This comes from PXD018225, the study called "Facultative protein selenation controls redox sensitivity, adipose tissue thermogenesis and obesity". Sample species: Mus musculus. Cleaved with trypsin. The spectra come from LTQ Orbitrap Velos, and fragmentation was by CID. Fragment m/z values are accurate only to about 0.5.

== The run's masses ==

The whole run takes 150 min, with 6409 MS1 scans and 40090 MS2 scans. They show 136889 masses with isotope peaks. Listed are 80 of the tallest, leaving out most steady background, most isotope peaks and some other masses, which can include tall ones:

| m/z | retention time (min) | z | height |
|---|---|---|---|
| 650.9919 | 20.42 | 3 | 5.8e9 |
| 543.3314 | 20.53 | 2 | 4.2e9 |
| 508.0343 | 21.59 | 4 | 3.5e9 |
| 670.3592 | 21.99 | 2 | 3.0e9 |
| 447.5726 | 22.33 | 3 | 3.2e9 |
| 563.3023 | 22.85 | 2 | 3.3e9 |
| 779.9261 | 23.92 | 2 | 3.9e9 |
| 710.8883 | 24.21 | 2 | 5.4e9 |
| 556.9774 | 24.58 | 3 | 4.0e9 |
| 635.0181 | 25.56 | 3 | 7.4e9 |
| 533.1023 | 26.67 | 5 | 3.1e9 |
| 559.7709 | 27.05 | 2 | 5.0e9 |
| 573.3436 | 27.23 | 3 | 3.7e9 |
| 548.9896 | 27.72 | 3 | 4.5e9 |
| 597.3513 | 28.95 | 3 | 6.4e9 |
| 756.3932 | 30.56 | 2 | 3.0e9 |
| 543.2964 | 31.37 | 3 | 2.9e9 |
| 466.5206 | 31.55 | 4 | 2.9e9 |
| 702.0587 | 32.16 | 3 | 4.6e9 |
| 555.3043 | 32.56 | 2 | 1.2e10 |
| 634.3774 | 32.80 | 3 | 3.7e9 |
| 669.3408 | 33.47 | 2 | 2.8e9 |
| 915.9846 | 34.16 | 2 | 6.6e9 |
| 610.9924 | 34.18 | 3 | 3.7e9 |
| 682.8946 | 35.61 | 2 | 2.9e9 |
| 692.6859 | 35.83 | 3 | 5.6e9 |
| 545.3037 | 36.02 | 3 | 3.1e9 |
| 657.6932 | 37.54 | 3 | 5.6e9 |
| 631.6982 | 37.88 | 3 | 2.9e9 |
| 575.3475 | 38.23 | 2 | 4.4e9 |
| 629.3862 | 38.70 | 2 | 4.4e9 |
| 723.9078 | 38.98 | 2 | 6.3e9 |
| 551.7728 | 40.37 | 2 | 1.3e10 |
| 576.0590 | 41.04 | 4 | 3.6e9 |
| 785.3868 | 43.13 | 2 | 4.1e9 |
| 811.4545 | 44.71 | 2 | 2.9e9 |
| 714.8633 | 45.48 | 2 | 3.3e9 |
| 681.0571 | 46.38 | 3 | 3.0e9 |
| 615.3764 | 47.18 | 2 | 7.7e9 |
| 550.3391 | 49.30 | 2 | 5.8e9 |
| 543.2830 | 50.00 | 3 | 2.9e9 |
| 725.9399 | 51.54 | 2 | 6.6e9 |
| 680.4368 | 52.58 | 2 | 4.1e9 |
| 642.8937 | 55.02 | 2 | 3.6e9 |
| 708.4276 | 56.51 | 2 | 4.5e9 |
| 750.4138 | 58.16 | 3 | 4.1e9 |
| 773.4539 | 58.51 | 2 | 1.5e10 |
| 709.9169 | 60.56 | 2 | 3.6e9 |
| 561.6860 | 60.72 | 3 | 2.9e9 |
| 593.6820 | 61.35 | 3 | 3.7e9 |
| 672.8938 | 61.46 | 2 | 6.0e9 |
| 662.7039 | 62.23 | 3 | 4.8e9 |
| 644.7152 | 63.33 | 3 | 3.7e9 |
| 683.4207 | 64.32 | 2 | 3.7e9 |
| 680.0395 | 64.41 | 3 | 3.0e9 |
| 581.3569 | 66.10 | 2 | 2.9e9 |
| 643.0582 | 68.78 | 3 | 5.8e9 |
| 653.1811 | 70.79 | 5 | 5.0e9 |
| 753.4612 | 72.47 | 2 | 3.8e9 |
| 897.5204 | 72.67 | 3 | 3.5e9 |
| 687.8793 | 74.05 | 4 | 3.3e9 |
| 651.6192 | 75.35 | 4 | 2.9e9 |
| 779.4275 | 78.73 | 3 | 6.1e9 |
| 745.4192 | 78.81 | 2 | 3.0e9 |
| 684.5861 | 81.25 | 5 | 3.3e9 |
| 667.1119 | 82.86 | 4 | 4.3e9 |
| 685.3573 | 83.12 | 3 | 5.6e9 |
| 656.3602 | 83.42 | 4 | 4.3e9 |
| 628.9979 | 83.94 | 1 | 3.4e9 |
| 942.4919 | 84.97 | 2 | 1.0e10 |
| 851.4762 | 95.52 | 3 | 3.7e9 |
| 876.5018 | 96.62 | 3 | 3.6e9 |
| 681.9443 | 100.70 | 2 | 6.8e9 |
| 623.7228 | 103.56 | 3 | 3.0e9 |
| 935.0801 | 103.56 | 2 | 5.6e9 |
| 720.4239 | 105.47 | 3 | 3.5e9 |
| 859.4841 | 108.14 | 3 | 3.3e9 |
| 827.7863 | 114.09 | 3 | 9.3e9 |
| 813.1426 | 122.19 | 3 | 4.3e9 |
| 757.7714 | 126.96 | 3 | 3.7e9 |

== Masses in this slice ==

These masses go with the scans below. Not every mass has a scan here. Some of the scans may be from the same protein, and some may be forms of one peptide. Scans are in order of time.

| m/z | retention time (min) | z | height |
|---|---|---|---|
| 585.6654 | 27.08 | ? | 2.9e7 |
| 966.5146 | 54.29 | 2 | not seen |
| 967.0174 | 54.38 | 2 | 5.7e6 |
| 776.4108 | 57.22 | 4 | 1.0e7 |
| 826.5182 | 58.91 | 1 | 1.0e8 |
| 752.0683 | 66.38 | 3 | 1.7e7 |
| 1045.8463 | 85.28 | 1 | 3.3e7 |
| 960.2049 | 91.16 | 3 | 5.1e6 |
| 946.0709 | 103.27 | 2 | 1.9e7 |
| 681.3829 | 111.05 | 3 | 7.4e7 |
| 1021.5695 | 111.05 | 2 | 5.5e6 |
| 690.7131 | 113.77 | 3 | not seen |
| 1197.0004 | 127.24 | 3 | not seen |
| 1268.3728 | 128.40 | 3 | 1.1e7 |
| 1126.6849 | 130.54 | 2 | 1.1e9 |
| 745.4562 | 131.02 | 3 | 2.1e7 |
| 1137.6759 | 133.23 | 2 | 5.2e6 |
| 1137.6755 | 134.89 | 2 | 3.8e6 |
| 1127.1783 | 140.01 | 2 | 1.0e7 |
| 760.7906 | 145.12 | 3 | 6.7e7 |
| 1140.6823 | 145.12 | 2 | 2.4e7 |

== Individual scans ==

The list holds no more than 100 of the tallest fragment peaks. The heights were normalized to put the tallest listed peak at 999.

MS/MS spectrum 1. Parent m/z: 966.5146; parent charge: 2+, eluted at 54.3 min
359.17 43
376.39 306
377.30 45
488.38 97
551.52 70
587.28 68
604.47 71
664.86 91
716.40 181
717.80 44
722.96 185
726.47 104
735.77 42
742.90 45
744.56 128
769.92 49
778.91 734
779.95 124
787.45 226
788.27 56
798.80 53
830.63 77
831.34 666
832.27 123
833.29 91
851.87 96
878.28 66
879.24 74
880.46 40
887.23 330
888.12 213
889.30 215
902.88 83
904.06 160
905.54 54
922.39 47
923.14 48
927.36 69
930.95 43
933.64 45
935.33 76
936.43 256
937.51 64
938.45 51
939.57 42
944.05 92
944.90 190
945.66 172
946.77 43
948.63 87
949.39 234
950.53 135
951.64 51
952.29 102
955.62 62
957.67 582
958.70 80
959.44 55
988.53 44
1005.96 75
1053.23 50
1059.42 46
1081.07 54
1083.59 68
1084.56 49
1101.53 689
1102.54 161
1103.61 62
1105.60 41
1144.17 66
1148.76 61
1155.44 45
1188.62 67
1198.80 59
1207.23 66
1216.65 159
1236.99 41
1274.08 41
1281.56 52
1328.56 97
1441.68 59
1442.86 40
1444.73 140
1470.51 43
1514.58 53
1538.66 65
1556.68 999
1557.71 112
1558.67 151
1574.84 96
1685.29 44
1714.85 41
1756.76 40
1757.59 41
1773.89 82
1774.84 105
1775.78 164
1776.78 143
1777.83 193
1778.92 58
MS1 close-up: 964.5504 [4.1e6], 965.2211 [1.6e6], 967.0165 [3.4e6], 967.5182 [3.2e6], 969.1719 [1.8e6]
Matched peaks: y1 +K(+229.16) = 376.39, y3 +LD = 604.47, y5 +C(+125.05)R = 988.53, y6 +L = 1101.53, y7 +D = 1216.65, y9 +VE = 1444.73, y9++ = 722.96, y10++ +E = 787.45, b1 +(+229.16)-E = 359.17, b2 +E = 488.38, b3 +V = 587.28, b4 +E = 716.40, b5 +D = 831.34, b8 +LC(+125.05)R = 1328.56, b9 +L = 1441.68, b10 +D = 1556.68, b10++ = 778.91, y6-H2O = 1083.59, b10-H2O = 1538.66, prec-H2O++ = 957.67, y1 isotope = 377.30, b5 isotope = 832.27, y6 isotope = 1102.54, b9 isotope = 1442.86, b10 isotope = 1557.71
Top hit: (+229.16)-EEVEDLC(+125.05)RLDK(+229.16)
Estimated confidence: 99%
From: Delta-1-pyrroline-5-carboxylate synthase (Aldh18a1, Q9Z110)

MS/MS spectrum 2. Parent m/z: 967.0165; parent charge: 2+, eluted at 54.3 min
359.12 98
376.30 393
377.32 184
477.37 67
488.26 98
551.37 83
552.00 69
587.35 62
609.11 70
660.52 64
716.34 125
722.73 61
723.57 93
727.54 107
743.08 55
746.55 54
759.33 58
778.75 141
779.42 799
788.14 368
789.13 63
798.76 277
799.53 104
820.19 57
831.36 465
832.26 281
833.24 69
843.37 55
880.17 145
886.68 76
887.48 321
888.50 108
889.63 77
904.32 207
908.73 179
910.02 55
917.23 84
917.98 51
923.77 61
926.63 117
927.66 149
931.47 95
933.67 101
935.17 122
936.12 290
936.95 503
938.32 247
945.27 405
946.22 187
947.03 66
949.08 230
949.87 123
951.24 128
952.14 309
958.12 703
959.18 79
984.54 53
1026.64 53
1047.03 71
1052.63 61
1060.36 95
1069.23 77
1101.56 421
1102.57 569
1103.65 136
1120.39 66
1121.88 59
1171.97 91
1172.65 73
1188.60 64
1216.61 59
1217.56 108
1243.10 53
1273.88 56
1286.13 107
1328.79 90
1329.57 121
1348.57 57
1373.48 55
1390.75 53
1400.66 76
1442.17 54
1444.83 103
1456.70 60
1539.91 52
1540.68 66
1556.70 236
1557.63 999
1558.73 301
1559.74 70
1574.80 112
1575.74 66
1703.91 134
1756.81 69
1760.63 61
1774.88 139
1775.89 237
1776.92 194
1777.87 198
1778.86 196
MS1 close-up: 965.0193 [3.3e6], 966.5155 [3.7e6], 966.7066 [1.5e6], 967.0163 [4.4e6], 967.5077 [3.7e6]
Matched peaks: y1 +K(+229.16) = 376.30, y6 = 1101.56, y6++ = 551.37, y7 +D = 1216.61, y9 +VE = 1444.83, b1 +(+229.16)-E = 359.12, b2 +E = 488.26, b4 +VE = 716.34, b5 +D = 831.36, b7 +LC(+125.05) = 1172.65, b8 +R = 1328.79, b10 +LD = 1556.70, b5 isotope = 832.26
Top hit: (+229.16)-EEVEDLC(+125.05)RLDK(+229.16) via the M+1 peak
Estimated confidence: 99%
From: Delta-1-pyrroline-5-carboxylate synthase (Aldh18a1, Q9Z110)

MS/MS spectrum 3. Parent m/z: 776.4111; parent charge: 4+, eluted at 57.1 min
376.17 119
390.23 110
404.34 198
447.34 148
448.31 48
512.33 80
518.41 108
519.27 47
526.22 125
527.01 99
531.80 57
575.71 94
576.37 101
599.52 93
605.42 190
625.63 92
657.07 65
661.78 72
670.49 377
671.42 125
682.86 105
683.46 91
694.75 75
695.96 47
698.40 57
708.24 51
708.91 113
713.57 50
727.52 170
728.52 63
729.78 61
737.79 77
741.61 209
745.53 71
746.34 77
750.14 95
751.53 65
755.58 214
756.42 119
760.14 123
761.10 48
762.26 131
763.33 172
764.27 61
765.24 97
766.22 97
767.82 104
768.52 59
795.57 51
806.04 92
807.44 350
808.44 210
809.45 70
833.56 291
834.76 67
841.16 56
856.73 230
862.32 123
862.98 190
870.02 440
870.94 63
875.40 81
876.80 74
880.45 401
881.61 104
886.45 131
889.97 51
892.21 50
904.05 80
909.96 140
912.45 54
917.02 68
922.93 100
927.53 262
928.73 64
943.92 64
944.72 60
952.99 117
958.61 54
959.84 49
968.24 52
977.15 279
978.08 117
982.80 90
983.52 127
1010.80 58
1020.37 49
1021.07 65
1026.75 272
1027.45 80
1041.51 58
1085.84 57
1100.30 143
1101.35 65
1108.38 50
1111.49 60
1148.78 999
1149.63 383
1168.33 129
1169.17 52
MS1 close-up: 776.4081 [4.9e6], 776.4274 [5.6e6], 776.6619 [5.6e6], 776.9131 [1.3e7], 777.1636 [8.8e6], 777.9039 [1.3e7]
Matched peaks: y1 +K(+229.16) = 376.17, y2 +A = 447.34, y3 +A = 518.41, y4 +S = 605.42, y5 +Y = 768.52, y12++ = 870.02, y13++ +D = 927.53, y14++ +V = 977.15, y15++ +V = 1026.75, y16++ +F = 1100.30, y17++ +P = 1148.78, b4 = 599.52, b5 +A = 670.49, b6 +H = 807.44, b6++ = 404.34, b10++ = 625.63, b11++ +D = 682.86, b15++ = 982.80, b18++ +EEI = 1168.33, b7-H2O or b21+++ = 886.45, y2 isotope = 448.31, y3 isotope = 519.27, b5 isotope = 671.42, b6 isotope = 808.44
Top hit: (+229.16)-LGAQAHPFVVDC(+125.05)SQREEIYSAAK(+229.16)
Estimated confidence: 99%
From: Estradiol 17-beta-dehydrogenase 11 (Hsd17b11, Q9EQ06)

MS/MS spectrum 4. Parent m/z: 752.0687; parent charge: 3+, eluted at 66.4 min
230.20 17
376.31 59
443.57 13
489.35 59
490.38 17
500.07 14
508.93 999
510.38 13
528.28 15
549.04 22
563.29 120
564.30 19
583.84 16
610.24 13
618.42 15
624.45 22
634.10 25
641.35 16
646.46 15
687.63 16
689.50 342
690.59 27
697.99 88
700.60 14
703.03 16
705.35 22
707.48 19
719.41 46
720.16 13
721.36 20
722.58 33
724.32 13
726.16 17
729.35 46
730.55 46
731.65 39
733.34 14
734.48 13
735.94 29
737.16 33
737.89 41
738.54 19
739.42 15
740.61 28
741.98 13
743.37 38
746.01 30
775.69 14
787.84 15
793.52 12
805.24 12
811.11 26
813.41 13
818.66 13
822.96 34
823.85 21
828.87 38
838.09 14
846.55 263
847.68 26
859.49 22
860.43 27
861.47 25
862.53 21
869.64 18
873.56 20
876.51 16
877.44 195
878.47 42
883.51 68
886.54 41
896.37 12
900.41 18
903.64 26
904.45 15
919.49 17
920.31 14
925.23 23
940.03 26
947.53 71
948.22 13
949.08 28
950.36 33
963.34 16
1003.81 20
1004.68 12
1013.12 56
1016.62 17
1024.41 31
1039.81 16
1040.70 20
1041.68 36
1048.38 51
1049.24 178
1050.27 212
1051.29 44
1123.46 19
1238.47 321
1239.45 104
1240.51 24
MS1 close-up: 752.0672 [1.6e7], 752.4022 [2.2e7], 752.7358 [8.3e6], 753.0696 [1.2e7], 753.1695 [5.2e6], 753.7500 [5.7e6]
Matched peaks: y1 +K(+229.16) = 376.31, y2 +I = 489.35, y5 +REE = 903.64, y6++ +I = 508.93, y9++ +FVD = 689.50, y12++ +AGD = 811.11, y13++ +A = 846.55, y15++ +SD = 947.53, b3 +(+229.16)-MSD = 563.29, b5 +AA = 705.35, b7 +GD = 877.44, b8 +F = 1024.41, b10 +VD = 1238.47, b14++ = 883.51, b15++ +I = 940.03, y5-NH3 = 886.54, b7-H2O = 859.49, y2 isotope = 490.38, b3 isotope = 564.30, b7 isotope = 878.47, y5 isotope = 904.45, b10 isotope = 1239.45
Top hit: (+229.16)-MSDAAGDFVDIREEIK(+229.16)
Estimated confidence: 99%
From: Unconventional prefoldin RPB5 interactor (Uri1, Q3TLD5)

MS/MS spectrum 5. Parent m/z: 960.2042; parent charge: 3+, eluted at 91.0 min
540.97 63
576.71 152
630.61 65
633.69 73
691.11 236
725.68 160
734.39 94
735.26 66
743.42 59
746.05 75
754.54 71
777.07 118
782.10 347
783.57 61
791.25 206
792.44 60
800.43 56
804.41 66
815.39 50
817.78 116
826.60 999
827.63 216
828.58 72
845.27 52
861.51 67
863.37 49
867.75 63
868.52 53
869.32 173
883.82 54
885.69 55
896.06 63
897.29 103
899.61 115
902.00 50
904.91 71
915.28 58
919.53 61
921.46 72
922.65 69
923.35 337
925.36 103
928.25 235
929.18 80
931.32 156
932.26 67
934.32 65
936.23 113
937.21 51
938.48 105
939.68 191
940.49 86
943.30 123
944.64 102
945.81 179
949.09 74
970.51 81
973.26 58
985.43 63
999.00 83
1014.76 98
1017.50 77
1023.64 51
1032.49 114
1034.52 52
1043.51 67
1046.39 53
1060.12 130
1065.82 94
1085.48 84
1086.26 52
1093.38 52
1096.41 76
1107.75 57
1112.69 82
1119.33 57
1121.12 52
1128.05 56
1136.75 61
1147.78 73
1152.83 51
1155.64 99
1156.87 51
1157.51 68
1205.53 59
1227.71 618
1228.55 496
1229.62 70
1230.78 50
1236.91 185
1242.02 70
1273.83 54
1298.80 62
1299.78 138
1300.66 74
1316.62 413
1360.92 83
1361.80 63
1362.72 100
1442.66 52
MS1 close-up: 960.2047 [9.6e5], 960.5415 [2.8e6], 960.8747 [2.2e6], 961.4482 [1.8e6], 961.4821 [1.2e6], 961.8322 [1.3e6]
Matched peaks: y10 = 1017.50, y12 +PI = 1227.71, y13 +A = 1298.80, b5 = 743.42, b11++ = 691.11, b12++ +S = 734.39, b13++ +L = 791.25, b14++ +A = 826.60, b16++ +PI = 931.32, y11-H2O = 1112.69, b11-H2O = 1362.72, b13-H2O++ = 782.10, y12 isotope = 1228.55
Top hit: (+229.16)-STLVIAEHANDSLAPITLNTITAAGR
Estimated confidence: 80%
From: Electron transfer flavoprotein subunit alpha, mitochondrial (Etfa, Q99LC5), if the peptide is right

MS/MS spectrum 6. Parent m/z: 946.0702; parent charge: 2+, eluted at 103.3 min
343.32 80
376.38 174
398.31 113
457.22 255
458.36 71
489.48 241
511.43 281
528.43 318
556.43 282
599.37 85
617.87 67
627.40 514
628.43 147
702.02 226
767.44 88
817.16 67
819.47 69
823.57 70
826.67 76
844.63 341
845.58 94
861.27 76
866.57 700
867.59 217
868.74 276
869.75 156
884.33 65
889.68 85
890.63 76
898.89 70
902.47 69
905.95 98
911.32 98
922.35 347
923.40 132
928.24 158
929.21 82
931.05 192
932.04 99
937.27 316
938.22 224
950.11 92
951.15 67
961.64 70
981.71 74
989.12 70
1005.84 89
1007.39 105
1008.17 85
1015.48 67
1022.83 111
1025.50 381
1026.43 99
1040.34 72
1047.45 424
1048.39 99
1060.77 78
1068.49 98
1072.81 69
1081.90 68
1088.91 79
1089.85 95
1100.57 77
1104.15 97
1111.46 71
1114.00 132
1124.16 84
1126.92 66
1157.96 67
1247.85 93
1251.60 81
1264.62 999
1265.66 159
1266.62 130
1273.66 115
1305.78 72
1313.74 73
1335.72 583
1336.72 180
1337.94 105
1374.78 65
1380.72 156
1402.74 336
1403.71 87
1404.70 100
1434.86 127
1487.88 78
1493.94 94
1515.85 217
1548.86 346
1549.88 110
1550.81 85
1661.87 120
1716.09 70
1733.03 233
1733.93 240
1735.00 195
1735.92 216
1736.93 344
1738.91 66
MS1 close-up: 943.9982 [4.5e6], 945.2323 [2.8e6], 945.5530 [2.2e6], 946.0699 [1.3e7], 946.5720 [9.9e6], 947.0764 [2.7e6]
Matched peaks: y1 +K(+229.16) = 376.38, y2 +I = 489.48, y5 +IIE = 844.63, y6 +D(+21.98) = 981.71, y7 +S = 1068.49, y9 +PV = 1264.62, y10 +A = 1335.72, y11 +V = 1434.86, y12 +N = 1548.86, b1 +(+229.16)-L = 343.32, b2 +N = 457.22, b3 +V = 556.43, b4 +A = 627.40, b6 +PV = 823.57, b8 +SD(+21.98) = 1047.45, b10 +II = 1273.66, b11 +E = 1402.74, b12 +I = 1515.85, y5-H2O = 826.67, a3 = 528.43, a4 = 599.37, a11 = 1374.78, a12 = 1487.88, prec-H2O++ = 937.27, b2 isotope = 458.36, b4 isotope = 628.43, y5 isotope = 845.58, b8 isotope = 1048.39, y9 isotope = 1265.66, y10 isotope = 1336.72, b11 isotope = 1403.71, y12 isotope = 1549.88
Top hit: (+229.16)-LNVAPVSDIIEIK(+229.16) + a sodium ion in place of a proton (+21.982 Da) (site open)
Estimated confidence: 90%
From: Electron transfer flavoprotein subunit alpha, mitochondrial (Etfa, Q99LC5)

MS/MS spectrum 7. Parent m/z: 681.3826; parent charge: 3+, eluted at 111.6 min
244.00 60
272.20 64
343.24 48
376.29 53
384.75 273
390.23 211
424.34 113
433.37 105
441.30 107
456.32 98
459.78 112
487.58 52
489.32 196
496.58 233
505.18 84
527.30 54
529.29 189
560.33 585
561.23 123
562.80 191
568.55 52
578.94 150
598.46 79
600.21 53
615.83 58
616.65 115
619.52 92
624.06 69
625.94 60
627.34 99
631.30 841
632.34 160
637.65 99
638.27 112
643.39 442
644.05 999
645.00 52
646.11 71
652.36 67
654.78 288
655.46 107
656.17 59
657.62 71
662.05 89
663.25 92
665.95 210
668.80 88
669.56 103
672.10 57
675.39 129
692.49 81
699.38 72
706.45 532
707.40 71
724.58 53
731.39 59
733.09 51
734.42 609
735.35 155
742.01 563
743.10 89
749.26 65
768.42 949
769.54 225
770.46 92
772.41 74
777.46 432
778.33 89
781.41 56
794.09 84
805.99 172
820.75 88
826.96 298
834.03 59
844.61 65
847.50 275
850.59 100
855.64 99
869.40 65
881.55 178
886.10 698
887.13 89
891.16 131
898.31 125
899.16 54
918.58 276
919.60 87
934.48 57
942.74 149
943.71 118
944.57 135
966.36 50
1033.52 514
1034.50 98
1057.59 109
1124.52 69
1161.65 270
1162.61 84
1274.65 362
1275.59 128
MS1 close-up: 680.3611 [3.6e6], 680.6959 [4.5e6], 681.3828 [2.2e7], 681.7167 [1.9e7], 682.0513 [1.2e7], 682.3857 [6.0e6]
Matched peaks: y4 = 390.23, y5 +V = 489.32, y6 +A = 560.33, y7 +A = 631.30, y8 +H = 768.42, y8++ = 384.75, y9 +L = 881.55, y9++ = 441.30, y10++ +Q = 505.18, y11 +D = 1124.52, y11++ = 562.80, y12++ +A = 598.46, y13++ +L = 654.78, y15++ +YD = 794.09, y16++ +L = 850.59, b1 +(+229.16)-L = 343.24, b2 +L = 456.32, b3 +Y = 619.52, b4 +D = 734.42, b5 +L = 847.50, b6 +A = 918.58, b7 +D = 1033.52, b8 +Q = 1161.65, b9 +L = 1274.65, b10++ +H = 706.45, b11++ +A = 742.01, b12++ +A = 777.46, b13++ +V = 826.96, b14++ +G = 855.64, b15++ +A = 891.16, b16++ +S = 934.48, b11-H2O++ = 733.09, prec-H2O+++ = 675.39, y6 isotope = 561.23, y7 isotope = 632.34, b4 isotope = 735.35, y8 isotope = 769.54, b6 isotope = 919.60, b7 isotope = 1034.50, b8 isotope = 1162.61, b9 isotope = 1275.59
Top hit: (+229.16)-LLYDLADQLHAAVGASR
Estimated confidence: 99%
From: Electron transfer flavoprotein subunit alpha, mitochondrial (Etfa, Q99LC5)

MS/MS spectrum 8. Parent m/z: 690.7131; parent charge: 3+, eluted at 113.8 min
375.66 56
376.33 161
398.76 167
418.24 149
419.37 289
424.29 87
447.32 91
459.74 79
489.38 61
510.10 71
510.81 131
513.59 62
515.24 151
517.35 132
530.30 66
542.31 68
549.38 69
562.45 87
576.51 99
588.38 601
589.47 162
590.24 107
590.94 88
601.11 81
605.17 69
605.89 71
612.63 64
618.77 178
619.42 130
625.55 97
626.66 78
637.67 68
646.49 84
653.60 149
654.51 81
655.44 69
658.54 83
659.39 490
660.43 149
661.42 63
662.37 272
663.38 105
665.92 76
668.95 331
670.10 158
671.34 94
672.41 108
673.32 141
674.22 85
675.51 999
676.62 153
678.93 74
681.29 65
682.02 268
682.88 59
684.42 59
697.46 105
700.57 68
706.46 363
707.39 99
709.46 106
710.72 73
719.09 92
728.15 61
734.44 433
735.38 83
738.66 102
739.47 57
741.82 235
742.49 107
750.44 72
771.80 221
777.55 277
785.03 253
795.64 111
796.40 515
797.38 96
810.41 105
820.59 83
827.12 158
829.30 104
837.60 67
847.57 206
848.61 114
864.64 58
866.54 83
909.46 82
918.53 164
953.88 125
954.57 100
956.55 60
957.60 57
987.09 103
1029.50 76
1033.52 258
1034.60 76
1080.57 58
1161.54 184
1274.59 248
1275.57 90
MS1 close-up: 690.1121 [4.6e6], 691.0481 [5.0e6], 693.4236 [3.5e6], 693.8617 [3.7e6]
Against scan 7, this peptide measures about 27.99 Da heavier. Recurring here: scan 7's b6, b7, b8, b9, b10++, b11++, b12++ and b13++. Moved by the same mass: scan 7's y4 to 418.24, y5 to 517.35, y6 to 588.38, y7 to 659.39, y8 to 796.40.
Matched peaks: y4 = 418.24, y5 +V = 517.35, y6 +A = 588.38, y7 +A = 659.39, y8 +H = 796.40, y8++ = 398.76, y9 +L = 909.46, y12++ +ADQ = 612.63, y13++ +L = 668.95, y16++ +LYD = 864.64, b3 +(+229.16)-LLY = 619.42, b4 +D = 734.44, b5 +L = 847.57, b6 +A = 918.53, b7 +D = 1033.52, b8 +Q = 1161.54, b9 +L = 1274.59, b10++ +H = 706.46, b11++ +A = 741.82, b12++ +A = 777.55, b13++ +V = 827.12, y6 isotope = 589.47, y7 isotope = 660.43, b4 isotope = 735.38, y8 isotope = 797.38, b5 isotope = 848.61, b7 isotope = 1034.60, b9 isotope = 1275.57
Top hit: (+229.16)-LLYDLADQLHAAVGAS(+27.99)R
Estimated confidence: 85%
From: Electron transfer flavoprotein subunit alpha, mitochondrial (Etfa, Q99LC5)

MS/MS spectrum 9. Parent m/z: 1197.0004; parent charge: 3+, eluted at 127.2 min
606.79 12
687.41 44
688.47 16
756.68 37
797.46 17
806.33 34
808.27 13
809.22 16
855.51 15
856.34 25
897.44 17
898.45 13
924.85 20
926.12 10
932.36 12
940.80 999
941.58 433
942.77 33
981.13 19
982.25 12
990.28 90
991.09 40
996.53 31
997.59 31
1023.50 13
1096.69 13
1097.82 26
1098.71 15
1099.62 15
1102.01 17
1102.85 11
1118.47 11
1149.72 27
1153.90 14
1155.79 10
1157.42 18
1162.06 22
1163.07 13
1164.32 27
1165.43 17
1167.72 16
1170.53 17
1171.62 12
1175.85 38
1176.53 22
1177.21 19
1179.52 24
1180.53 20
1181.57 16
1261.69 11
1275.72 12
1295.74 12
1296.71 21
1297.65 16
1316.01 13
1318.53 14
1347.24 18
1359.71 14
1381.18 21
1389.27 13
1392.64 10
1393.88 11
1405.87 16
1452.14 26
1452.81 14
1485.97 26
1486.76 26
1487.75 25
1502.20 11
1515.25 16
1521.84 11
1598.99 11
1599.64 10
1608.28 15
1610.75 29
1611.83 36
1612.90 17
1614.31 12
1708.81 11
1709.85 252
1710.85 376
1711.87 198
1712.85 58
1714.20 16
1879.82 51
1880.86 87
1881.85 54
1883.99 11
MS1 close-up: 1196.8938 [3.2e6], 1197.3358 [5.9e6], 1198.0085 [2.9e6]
Matched peaks: y12 = 1485.97, y16 = 1879.82, y16++ = 940.80, y17++ +V = 990.28, b4 = 687.41, b7 +PIV = 996.53, b13 = 1610.75, b14 +V = 1709.85, b4 isotope = 688.47, b13 isotope = 1611.83
Top hit: (+229.16)-MNIVPIVNTNDAVVPPAEPNSDLQGVISVK(+229.16)
Estimated confidence: 90%
From: a variant or close relative of Delta-1-pyrroline-5-carboxylate synthase (Aldh18a1, Q9Z110)

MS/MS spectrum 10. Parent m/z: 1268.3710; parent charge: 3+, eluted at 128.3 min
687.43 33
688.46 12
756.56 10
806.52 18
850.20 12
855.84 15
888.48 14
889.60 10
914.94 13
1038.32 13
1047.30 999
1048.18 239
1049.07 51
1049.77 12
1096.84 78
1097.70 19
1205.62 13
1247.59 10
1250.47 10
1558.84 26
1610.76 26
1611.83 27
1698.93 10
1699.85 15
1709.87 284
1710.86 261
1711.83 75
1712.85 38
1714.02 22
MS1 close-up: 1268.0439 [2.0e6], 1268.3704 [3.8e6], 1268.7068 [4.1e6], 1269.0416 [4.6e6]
Matched peaks: y18++ = 1047.30, y19++ +V = 1096.84, y28++ = 1558.84, b4 = 687.43, b13 = 1610.76, b14 +V = 1709.87, b4 isotope = 688.46, b14 isotope = 1710.86
Top hit: (+229.16)-MNIVPIVNTNDAVVPPAEPNSDLQGVNVISVK(+229.16) via the M+1 peak
Estimated confidence: 35%
Alternatives: (+229.16)-MNIVPIVN(+0.98)TNDAVVPPAEPNSDLQGVNVISVK(+229.16) (5%); (+229.16)-MNIVPIVNTN(+0.98)DAVVPPAEPNSDLQGVNVISVK(+229.16) (5%)
From: Delta-1-pyrroline-5-carboxylate synthase (Aldh18a1, Q9Z110), if the peptide is right

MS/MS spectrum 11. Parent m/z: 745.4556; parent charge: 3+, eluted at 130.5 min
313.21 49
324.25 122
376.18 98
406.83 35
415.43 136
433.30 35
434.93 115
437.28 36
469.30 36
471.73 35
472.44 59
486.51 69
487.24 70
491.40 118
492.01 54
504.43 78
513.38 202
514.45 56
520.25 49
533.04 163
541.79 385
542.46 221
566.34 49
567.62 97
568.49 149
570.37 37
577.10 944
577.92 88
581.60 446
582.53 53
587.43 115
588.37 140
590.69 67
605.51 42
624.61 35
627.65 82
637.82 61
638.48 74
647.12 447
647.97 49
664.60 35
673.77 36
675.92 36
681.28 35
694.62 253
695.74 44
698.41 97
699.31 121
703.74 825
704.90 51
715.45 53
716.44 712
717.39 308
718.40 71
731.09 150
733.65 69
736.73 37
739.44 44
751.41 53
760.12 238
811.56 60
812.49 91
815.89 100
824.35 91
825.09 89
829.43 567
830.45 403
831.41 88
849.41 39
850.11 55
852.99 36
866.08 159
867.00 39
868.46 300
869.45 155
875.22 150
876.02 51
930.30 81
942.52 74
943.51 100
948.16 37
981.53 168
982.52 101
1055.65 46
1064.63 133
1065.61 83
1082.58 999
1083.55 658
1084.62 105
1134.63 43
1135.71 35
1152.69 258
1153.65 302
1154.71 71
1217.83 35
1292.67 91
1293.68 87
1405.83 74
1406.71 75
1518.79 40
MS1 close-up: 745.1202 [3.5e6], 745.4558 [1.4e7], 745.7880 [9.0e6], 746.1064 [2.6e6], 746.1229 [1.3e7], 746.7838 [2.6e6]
Matched peaks: y1 +K(+229.16) = 376.18, y2 +Q = 504.43, y4 +E(-18.01)T = 716.44, y5 +L = 829.43, y5++ = 415.43, y6 +I = 942.52, y6++ = 471.73, y7 +L = 1055.65, y8 +P = 1152.69, y8++ = 577.10, y9++ +T = 627.65, b3 +(+229.16)-GLL = 513.38, b6 +PEE = 868.46, b6++ = 434.93, b7 +L = 981.53, b7++ = 491.40, b8 +T = 1082.58, b8++ = 541.79, b10 +PL = 1292.67, b10++ = 647.12, b11 +I = 1405.83, b11++ = 703.74, b12 +L = 1518.79, b12++ = 760.12, b13++ +E(-18.01) = 815.89, b14++ +T = 866.08, b15++ +Q = 930.30, y2-NH3 = 487.24, y3-H2O = 587.43, y3-NH3 = 588.37, y4-H2O = 698.41, y4-NH3 = 699.31, y5-NH3 = 812.49, y8-H2O = 1134.63, b8-H2O = 1064.63, b8-H2O++ = 533.04, b9-H2O++ = 581.60, b10-H2O++ = 637.82, b11-H2O++ = 694.62, b3 isotope = 514.45, y4 isotope = 717.39, b6 isotope = 869.45, b7 isotope = 982.52, b8-H2O isotope = 1065.61, b8 isotope = 1083.55, b10 isotope = 1293.68, b11 isotope = 1406.71
Top hit: (+229.16)-GLLPEELTPLILE(-18.01)TQK(+229.16)
Estimated confidence: 60%
Alternatives: (+229.16)-GLLPEELTPLILET(-18.01)QK(+229.16) (25%)
From: Electron transfer flavoprotein subunit alpha, mitochondrial (Etfa, Q99LC5)

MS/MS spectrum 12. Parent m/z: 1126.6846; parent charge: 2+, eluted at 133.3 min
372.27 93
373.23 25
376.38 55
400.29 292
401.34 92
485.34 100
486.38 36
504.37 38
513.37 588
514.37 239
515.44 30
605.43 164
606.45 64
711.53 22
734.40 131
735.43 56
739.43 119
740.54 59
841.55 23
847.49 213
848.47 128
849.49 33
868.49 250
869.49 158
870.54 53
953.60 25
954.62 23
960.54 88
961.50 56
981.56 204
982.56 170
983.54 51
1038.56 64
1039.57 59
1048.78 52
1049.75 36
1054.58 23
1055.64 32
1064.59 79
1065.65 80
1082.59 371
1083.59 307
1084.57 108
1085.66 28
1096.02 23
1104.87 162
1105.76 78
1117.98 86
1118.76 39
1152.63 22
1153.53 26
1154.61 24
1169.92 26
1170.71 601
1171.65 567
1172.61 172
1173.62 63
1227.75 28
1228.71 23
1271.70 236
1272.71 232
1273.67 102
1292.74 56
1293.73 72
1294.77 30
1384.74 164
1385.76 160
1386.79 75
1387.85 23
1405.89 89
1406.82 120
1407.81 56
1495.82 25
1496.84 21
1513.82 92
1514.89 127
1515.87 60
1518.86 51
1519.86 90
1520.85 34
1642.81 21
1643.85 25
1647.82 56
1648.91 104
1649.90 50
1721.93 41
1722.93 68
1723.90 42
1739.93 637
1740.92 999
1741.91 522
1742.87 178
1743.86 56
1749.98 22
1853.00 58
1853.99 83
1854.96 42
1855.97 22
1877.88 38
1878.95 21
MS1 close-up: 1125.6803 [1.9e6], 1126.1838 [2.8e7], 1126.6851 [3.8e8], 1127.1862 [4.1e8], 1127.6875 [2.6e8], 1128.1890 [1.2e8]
Matched peaks: y1 +K(+229.16) = 376.38, y2 +Q = 504.37, y3 +T = 605.43, y4 +E = 734.40, y5 +L = 847.49, y6 +I = 960.54, y8 +PL = 1170.71, y9 +T = 1271.70, y10 +L = 1384.74, y11 +E = 1513.82, y13 +PE = 1739.93, y14 +L = 1853.00, b2 +(+229.16)-GL = 400.29, b3 +L = 513.37, b5 +PE = 739.43, b6 +E = 868.49, b7 +L = 981.56, b8 +T = 1082.59, b10 +PL = 1292.74, b11 +I = 1405.89, b12 +L = 1518.86, b13 +E = 1647.82, y7-H2O = 1055.64, y8-H2O = 1152.63, y11-H2O = 1495.82, y13-H2O = 1721.93, y13-NH3 = 1722.93, b8-H2O = 1064.59, a2 = 372.27, a3 = 485.34, a5 = 711.53, a7 = 953.60, a8 = 1054.58, prec-H2O++ = 1117.98, b2 isotope = 401.34, b3 isotope = 514.37, y3 isotope = 606.45, y4 isotope = 735.43, b5 isotope = 740.54, y5 isotope = 848.47, b6 isotope = 869.49, y6 isotope = 961.50, b8 isotope = 1083.59, y9 isotope = 1272.71, y10 isotope = 1385.76, y13-NH3 isotope = 1723.90
Top hit: (+229.16)-GLLPEELTPLILETQK(+229.16)
Estimated confidence: 99%
From: Electron transfer flavoprotein subunit alpha, mitochondrial (Etfa, Q99LC5)

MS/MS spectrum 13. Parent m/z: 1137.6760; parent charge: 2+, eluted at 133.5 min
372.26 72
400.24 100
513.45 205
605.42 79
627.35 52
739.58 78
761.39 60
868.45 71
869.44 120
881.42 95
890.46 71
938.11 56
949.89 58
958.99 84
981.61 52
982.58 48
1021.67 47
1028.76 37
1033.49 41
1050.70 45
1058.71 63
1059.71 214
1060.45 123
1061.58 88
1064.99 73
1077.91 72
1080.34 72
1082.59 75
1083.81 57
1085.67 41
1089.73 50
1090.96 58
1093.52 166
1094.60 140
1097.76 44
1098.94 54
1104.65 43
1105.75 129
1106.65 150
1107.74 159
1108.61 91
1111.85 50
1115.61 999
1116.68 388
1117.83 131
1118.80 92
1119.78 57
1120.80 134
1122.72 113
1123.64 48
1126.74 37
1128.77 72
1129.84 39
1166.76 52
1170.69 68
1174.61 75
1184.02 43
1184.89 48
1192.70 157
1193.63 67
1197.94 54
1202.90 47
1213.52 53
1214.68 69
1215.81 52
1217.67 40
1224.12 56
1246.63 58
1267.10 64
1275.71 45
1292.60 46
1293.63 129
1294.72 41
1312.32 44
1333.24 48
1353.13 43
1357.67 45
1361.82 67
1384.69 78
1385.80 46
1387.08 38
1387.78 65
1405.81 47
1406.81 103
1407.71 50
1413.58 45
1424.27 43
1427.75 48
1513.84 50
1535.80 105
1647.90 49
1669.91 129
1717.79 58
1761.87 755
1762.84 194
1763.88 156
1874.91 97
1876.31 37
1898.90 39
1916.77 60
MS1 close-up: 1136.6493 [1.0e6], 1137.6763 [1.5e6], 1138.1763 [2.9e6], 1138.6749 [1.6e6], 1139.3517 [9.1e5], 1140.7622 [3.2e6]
Relative to scan 12, this peptide measures about 21.98 Da heavier. The peaks in common include scan 12's b2, b3, b6, b7, b8, b10, b11 and y3. Moved by the same mass: that scan's b13 to 1669.91, y5 to 869.44, y8 to 1192.70, y9 to 1293.63, y10 to 1406.81.
Matched peaks: y3 +TQK(+229.16) = 605.42, y5 +LE(+21.98) = 869.44, y8 +PLI = 1192.70, y9 +T = 1293.63, y10 +L = 1406.81, y11 +E = 1535.80, y13 +PE = 1761.87, y13++ = 881.42, y14 +L = 1874.91, y14++ = 938.11, b2 +(+229.16)-GL = 400.24, b3 +L = 513.45, b6 +PEE = 868.45, b7 +L = 981.61, b8 +T = 1082.59, b10 +PL = 1292.60, b11 +I = 1405.81, b13 +LE(+21.98) = 1669.91, b15 +TQ = 1898.90, y8-H2O = 1174.61, y12-NH3 = 1647.90, b11-H2O = 1387.78, a2 = 372.26, y8 isotope = 1193.63, y9 isotope = 1294.72, y10 isotope = 1407.71, y13 isotope = 1762.84
Top hit: (+229.16)-GLLPEELTPLILETQK(+229.16) and a sodium ion in place of a proton (+21.982 Da), position not fixed by the fragments
Estimated confidence: 90%
From: Electron transfer flavoprotein subunit alpha, mitochondrial (Etfa, Q99LC5)

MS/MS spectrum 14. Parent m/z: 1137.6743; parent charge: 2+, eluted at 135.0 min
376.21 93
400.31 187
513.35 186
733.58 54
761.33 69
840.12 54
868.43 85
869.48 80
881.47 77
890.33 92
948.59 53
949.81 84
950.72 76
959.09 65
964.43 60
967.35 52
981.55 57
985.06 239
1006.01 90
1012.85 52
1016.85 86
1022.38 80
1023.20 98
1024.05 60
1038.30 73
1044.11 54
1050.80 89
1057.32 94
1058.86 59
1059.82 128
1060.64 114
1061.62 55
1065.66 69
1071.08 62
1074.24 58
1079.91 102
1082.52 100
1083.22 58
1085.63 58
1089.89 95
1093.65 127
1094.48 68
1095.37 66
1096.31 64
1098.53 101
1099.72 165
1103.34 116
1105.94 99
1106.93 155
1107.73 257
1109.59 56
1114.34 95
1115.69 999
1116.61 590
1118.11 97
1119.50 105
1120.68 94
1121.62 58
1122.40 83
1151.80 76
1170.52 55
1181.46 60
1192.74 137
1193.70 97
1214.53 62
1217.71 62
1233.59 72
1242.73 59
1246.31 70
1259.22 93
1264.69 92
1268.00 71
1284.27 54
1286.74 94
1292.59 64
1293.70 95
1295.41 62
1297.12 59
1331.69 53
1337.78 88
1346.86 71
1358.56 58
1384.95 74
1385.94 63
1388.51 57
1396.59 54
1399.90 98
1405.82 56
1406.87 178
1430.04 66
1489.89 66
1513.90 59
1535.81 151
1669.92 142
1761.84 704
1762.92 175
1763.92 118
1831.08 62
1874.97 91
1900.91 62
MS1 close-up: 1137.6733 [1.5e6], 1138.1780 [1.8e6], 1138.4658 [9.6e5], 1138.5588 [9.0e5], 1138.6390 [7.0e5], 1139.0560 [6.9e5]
Same precursor as scan 13, but 2 min later. The peaks in common include scan 13's y5, y8, y9, y10, y11, y13, y13++ and y14.
Matched peaks: y1 +K(+229.16) = 376.21, y5 = 869.48, y8 +PLI = 1192.74, y9 +T = 1293.70, y10 +L = 1406.87, y11 +E = 1535.81, y13 +PE = 1761.84, y13++ = 881.47, y14 +L = 1874.97, b2 +(+229.16)-GL = 400.31, b3 +L = 513.35, b6 +PEE = 868.43, b7 +L = 981.55, b8 +T = 1082.52, b11 +PLI = 1405.82, b13 +LE(+21.98) = 1669.92, y8 isotope = 1193.70, y13 isotope = 1762.92
Top hit: (+229.16)-GLLPEELTPLILETQK(+229.16) + a sodium ion in place of a proton (+21.982 Da) (site open)
Estimated confidence: 90%
From: Electron transfer flavoprotein subunit alpha, mitochondrial (Etfa, Q99LC5)

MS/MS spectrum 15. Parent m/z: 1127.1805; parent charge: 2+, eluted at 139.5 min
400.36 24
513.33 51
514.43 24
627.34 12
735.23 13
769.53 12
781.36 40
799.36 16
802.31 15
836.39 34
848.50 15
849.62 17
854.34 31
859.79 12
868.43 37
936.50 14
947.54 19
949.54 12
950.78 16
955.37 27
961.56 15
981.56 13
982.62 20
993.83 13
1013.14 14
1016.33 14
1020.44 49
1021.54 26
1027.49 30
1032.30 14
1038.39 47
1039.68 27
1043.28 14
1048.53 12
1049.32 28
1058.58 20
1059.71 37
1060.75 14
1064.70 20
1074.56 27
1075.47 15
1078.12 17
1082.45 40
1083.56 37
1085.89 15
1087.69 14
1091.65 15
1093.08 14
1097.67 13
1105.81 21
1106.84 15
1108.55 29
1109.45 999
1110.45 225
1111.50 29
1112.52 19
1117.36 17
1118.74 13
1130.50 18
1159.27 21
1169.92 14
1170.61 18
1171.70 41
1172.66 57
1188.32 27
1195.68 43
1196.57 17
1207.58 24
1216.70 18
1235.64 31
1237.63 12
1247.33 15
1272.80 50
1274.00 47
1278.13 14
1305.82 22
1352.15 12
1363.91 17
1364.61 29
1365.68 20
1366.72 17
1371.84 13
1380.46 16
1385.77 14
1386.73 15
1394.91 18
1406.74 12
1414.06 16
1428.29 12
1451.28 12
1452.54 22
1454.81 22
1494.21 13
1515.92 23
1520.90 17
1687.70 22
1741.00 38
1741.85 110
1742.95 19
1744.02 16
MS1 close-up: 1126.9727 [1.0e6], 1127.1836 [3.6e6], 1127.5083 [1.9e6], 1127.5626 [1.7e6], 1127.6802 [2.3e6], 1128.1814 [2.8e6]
Compared with scan 12, this peptide measures about 0.99 Da heavier. The peaks in common include scan 12's b2, b3 and b6.
Matched peaks: y7 = 1074.56, y8 +P = 1171.70, y9 +T = 1272.80, y13 = 1741.00, b2 +(+229.16)-GL = 400.36, b3 +L = 513.33, b6 +PEE = 868.43, y7 isotope = 1075.47
Top hit: (+229.16)-GLLPEELTPLILETQ(+0.98)K(+229.16)
Estimated confidence: 80%
From: Electron transfer flavoprotein subunit alpha, mitochondrial (Etfa, Q99LC5), if the peptide is right

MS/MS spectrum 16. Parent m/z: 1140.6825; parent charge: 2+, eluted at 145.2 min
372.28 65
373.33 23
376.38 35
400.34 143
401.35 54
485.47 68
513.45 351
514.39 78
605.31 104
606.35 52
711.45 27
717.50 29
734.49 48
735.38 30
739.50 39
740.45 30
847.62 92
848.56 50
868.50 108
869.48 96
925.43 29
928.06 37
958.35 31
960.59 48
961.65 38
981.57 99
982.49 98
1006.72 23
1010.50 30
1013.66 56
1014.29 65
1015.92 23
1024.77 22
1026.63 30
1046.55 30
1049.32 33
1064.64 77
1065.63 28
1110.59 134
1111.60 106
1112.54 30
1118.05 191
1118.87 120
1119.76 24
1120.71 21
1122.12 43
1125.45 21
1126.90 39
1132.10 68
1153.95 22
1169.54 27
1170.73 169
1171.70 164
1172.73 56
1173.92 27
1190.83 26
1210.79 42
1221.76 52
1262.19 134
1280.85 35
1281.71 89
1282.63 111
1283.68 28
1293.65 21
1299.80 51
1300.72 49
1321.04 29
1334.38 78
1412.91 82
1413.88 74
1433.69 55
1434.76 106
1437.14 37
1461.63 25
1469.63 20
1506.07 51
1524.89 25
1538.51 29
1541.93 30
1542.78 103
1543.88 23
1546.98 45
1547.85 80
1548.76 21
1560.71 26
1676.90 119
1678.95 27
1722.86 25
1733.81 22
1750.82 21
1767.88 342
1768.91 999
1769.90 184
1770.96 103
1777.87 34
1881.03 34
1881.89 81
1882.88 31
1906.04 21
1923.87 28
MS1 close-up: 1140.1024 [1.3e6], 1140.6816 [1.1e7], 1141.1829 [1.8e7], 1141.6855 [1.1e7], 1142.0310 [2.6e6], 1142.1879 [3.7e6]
Relative to scan 12, this peptide measures about 28.00 Da heavier. Recurring here: that scan's b6, b7, y1, y3, y4, y5, y6 and y8. Shifted by that mass: scan 12's b8 to 1110.59, b12 to 1546.98, y9 to 1299.80, y10 to 1412.91, y11 to 1541.93.
Matched peaks: y1 +K(+229.16) = 376.38, y3 +TQ = 605.31, y4 +E = 734.49, y5 +L = 847.62, y6 +I = 960.59, y8 +PL = 1170.73, y9 +T(+27.99) = 1299.80, y10 +L = 1412.91, y11 +E = 1541.93, y13 +PE = 1767.88, y14 +L = 1881.03, b2 +(+229.16)-GL = 400.34, b3 +L = 513.45, b5 +PE = 739.50, b6 +E = 868.50, b7 +L = 981.57, b8 +T(+27.99) = 1110.59, b12 = 1546.98, y4-NH3 = 717.50, y9-H2O = 1281.71, y9-NH3 = 1282.63, y11-NH3 = 1524.89, a2 = 372.28, a3 = 485.47, a5 = 711.45, b2 isotope = 401.35, b3 isotope = 514.39, y3 isotope = 606.35, y4 isotope = 735.38, y5 isotope = 848.56, b8 isotope = 1111.60, y9-NH3 isotope = 1283.68, y9 isotope = 1300.72, y10 isotope = 1413.88
Top hit: (+229.16)-GLLPEELT(+27.99)PLILETQK(+229.16)
Estimated confidence: 90%
From: Electron transfer flavoprotein subunit alpha, mitochondrial (Etfa, Q99LC5)

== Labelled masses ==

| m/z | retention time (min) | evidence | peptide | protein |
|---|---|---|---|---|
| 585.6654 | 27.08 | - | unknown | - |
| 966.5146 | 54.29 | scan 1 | (+229.16)-EEVEDLC(+125.05)RLDK(+229.16) | Aldh18a1 |
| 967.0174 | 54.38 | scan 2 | (+229.16)-EEVEDLC(+125.05)RLDK(+229.16) via the M+1 peak | Aldh18a1 |
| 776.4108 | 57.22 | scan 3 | (+229.16)-LGAQAHPFVVDC(+125.05)SQREEIYSAAK(+229.16) | Hsd17b11 |
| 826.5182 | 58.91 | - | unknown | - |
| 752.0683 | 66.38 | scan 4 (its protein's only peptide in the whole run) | (+229.16)-MSDAAGDFVDIREEIK(+229.16) | Uri1 (rests on one peptide) |
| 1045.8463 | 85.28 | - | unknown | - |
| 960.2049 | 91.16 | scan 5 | (+229.16)-STLVIAEHANDSLAPITLNTITAAGR (uncertain) | Etfa, if the peptide is right |
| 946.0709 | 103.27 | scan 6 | (+229.16)-LNVAPVSDIIEIK(+229.16) with a sodium ion in place of a proton (+21.982 Da) (unlocalised) | Etfa |
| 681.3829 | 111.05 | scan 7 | (+229.16)-LLYDLADQLHAAVGASR | Etfa |
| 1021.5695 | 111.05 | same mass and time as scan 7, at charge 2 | (+229.16)-LLYDLADQLHAAVGASR | Etfa |
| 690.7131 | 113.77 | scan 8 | (+229.16)-LLYDLADQLHAAVGAS(+27.99)R | Etfa |
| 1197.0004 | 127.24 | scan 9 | (+229.16)-MNIVPIVNTNDAVVPPAEPNSDLQGVISVK(+229.16) | a variant or close relative of Aldh18a1 |
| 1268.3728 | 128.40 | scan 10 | (+229.16)-MNIVPIVNTNDAVVPPAEPNSDLQGVNVISVK(+229.16) via the M+1 peak (only a guess) | Aldh18a1, if the peptide is right |
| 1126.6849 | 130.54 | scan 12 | (+229.16)-GLLPEELTPLILETQK(+229.16) | Etfa |
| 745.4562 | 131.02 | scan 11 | (+229.16)-GLLPEELTPLILE(-18.01)TQK(+229.16) (site uncertain) | Etfa |
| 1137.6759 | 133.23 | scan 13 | (+229.16)-GLLPEELTPLILETQK(+229.16) + a sodium ion in place of a proton (+21.982 Da) (site open) | Etfa |
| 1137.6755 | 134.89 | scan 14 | (+229.16)-GLLPEELTPLILETQK(+229.16) with a sodium ion in place of a proton (+21.982 Da); the site is not settled | Etfa |
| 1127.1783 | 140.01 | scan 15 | (+229.16)-GLLPEELTPLILETQ(+0.98)K(+229.16) (uncertain) | Etfa, if the peptide is right |
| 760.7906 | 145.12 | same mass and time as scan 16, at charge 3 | (+229.16)-GLLPEELT(+27.99)PLILETQK(+229.16) | Etfa |
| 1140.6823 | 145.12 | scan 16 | (+229.16)-GLLPEELT(+27.99)PLILETQK(+229.16) | Etfa |

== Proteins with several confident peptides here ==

- Scans 1, 2 and 9: 2 peptides of Delta-1-pyrroline-5-carboxylate synthase (Aldh18a1, Q9Z110) or of its close relatives. Scan 10 may belong here too.
- Scans 6, 7, 8, 11, 12, 13, 14 and 16: 3 peptides of Electron transfer flavoprotein subunit alpha, mitochondrial (Etfa, Q99LC5). These scans cover residues 86-101, 127-139 and 233-249 of its 333 residues. Scans 5 and 15 may belong here too.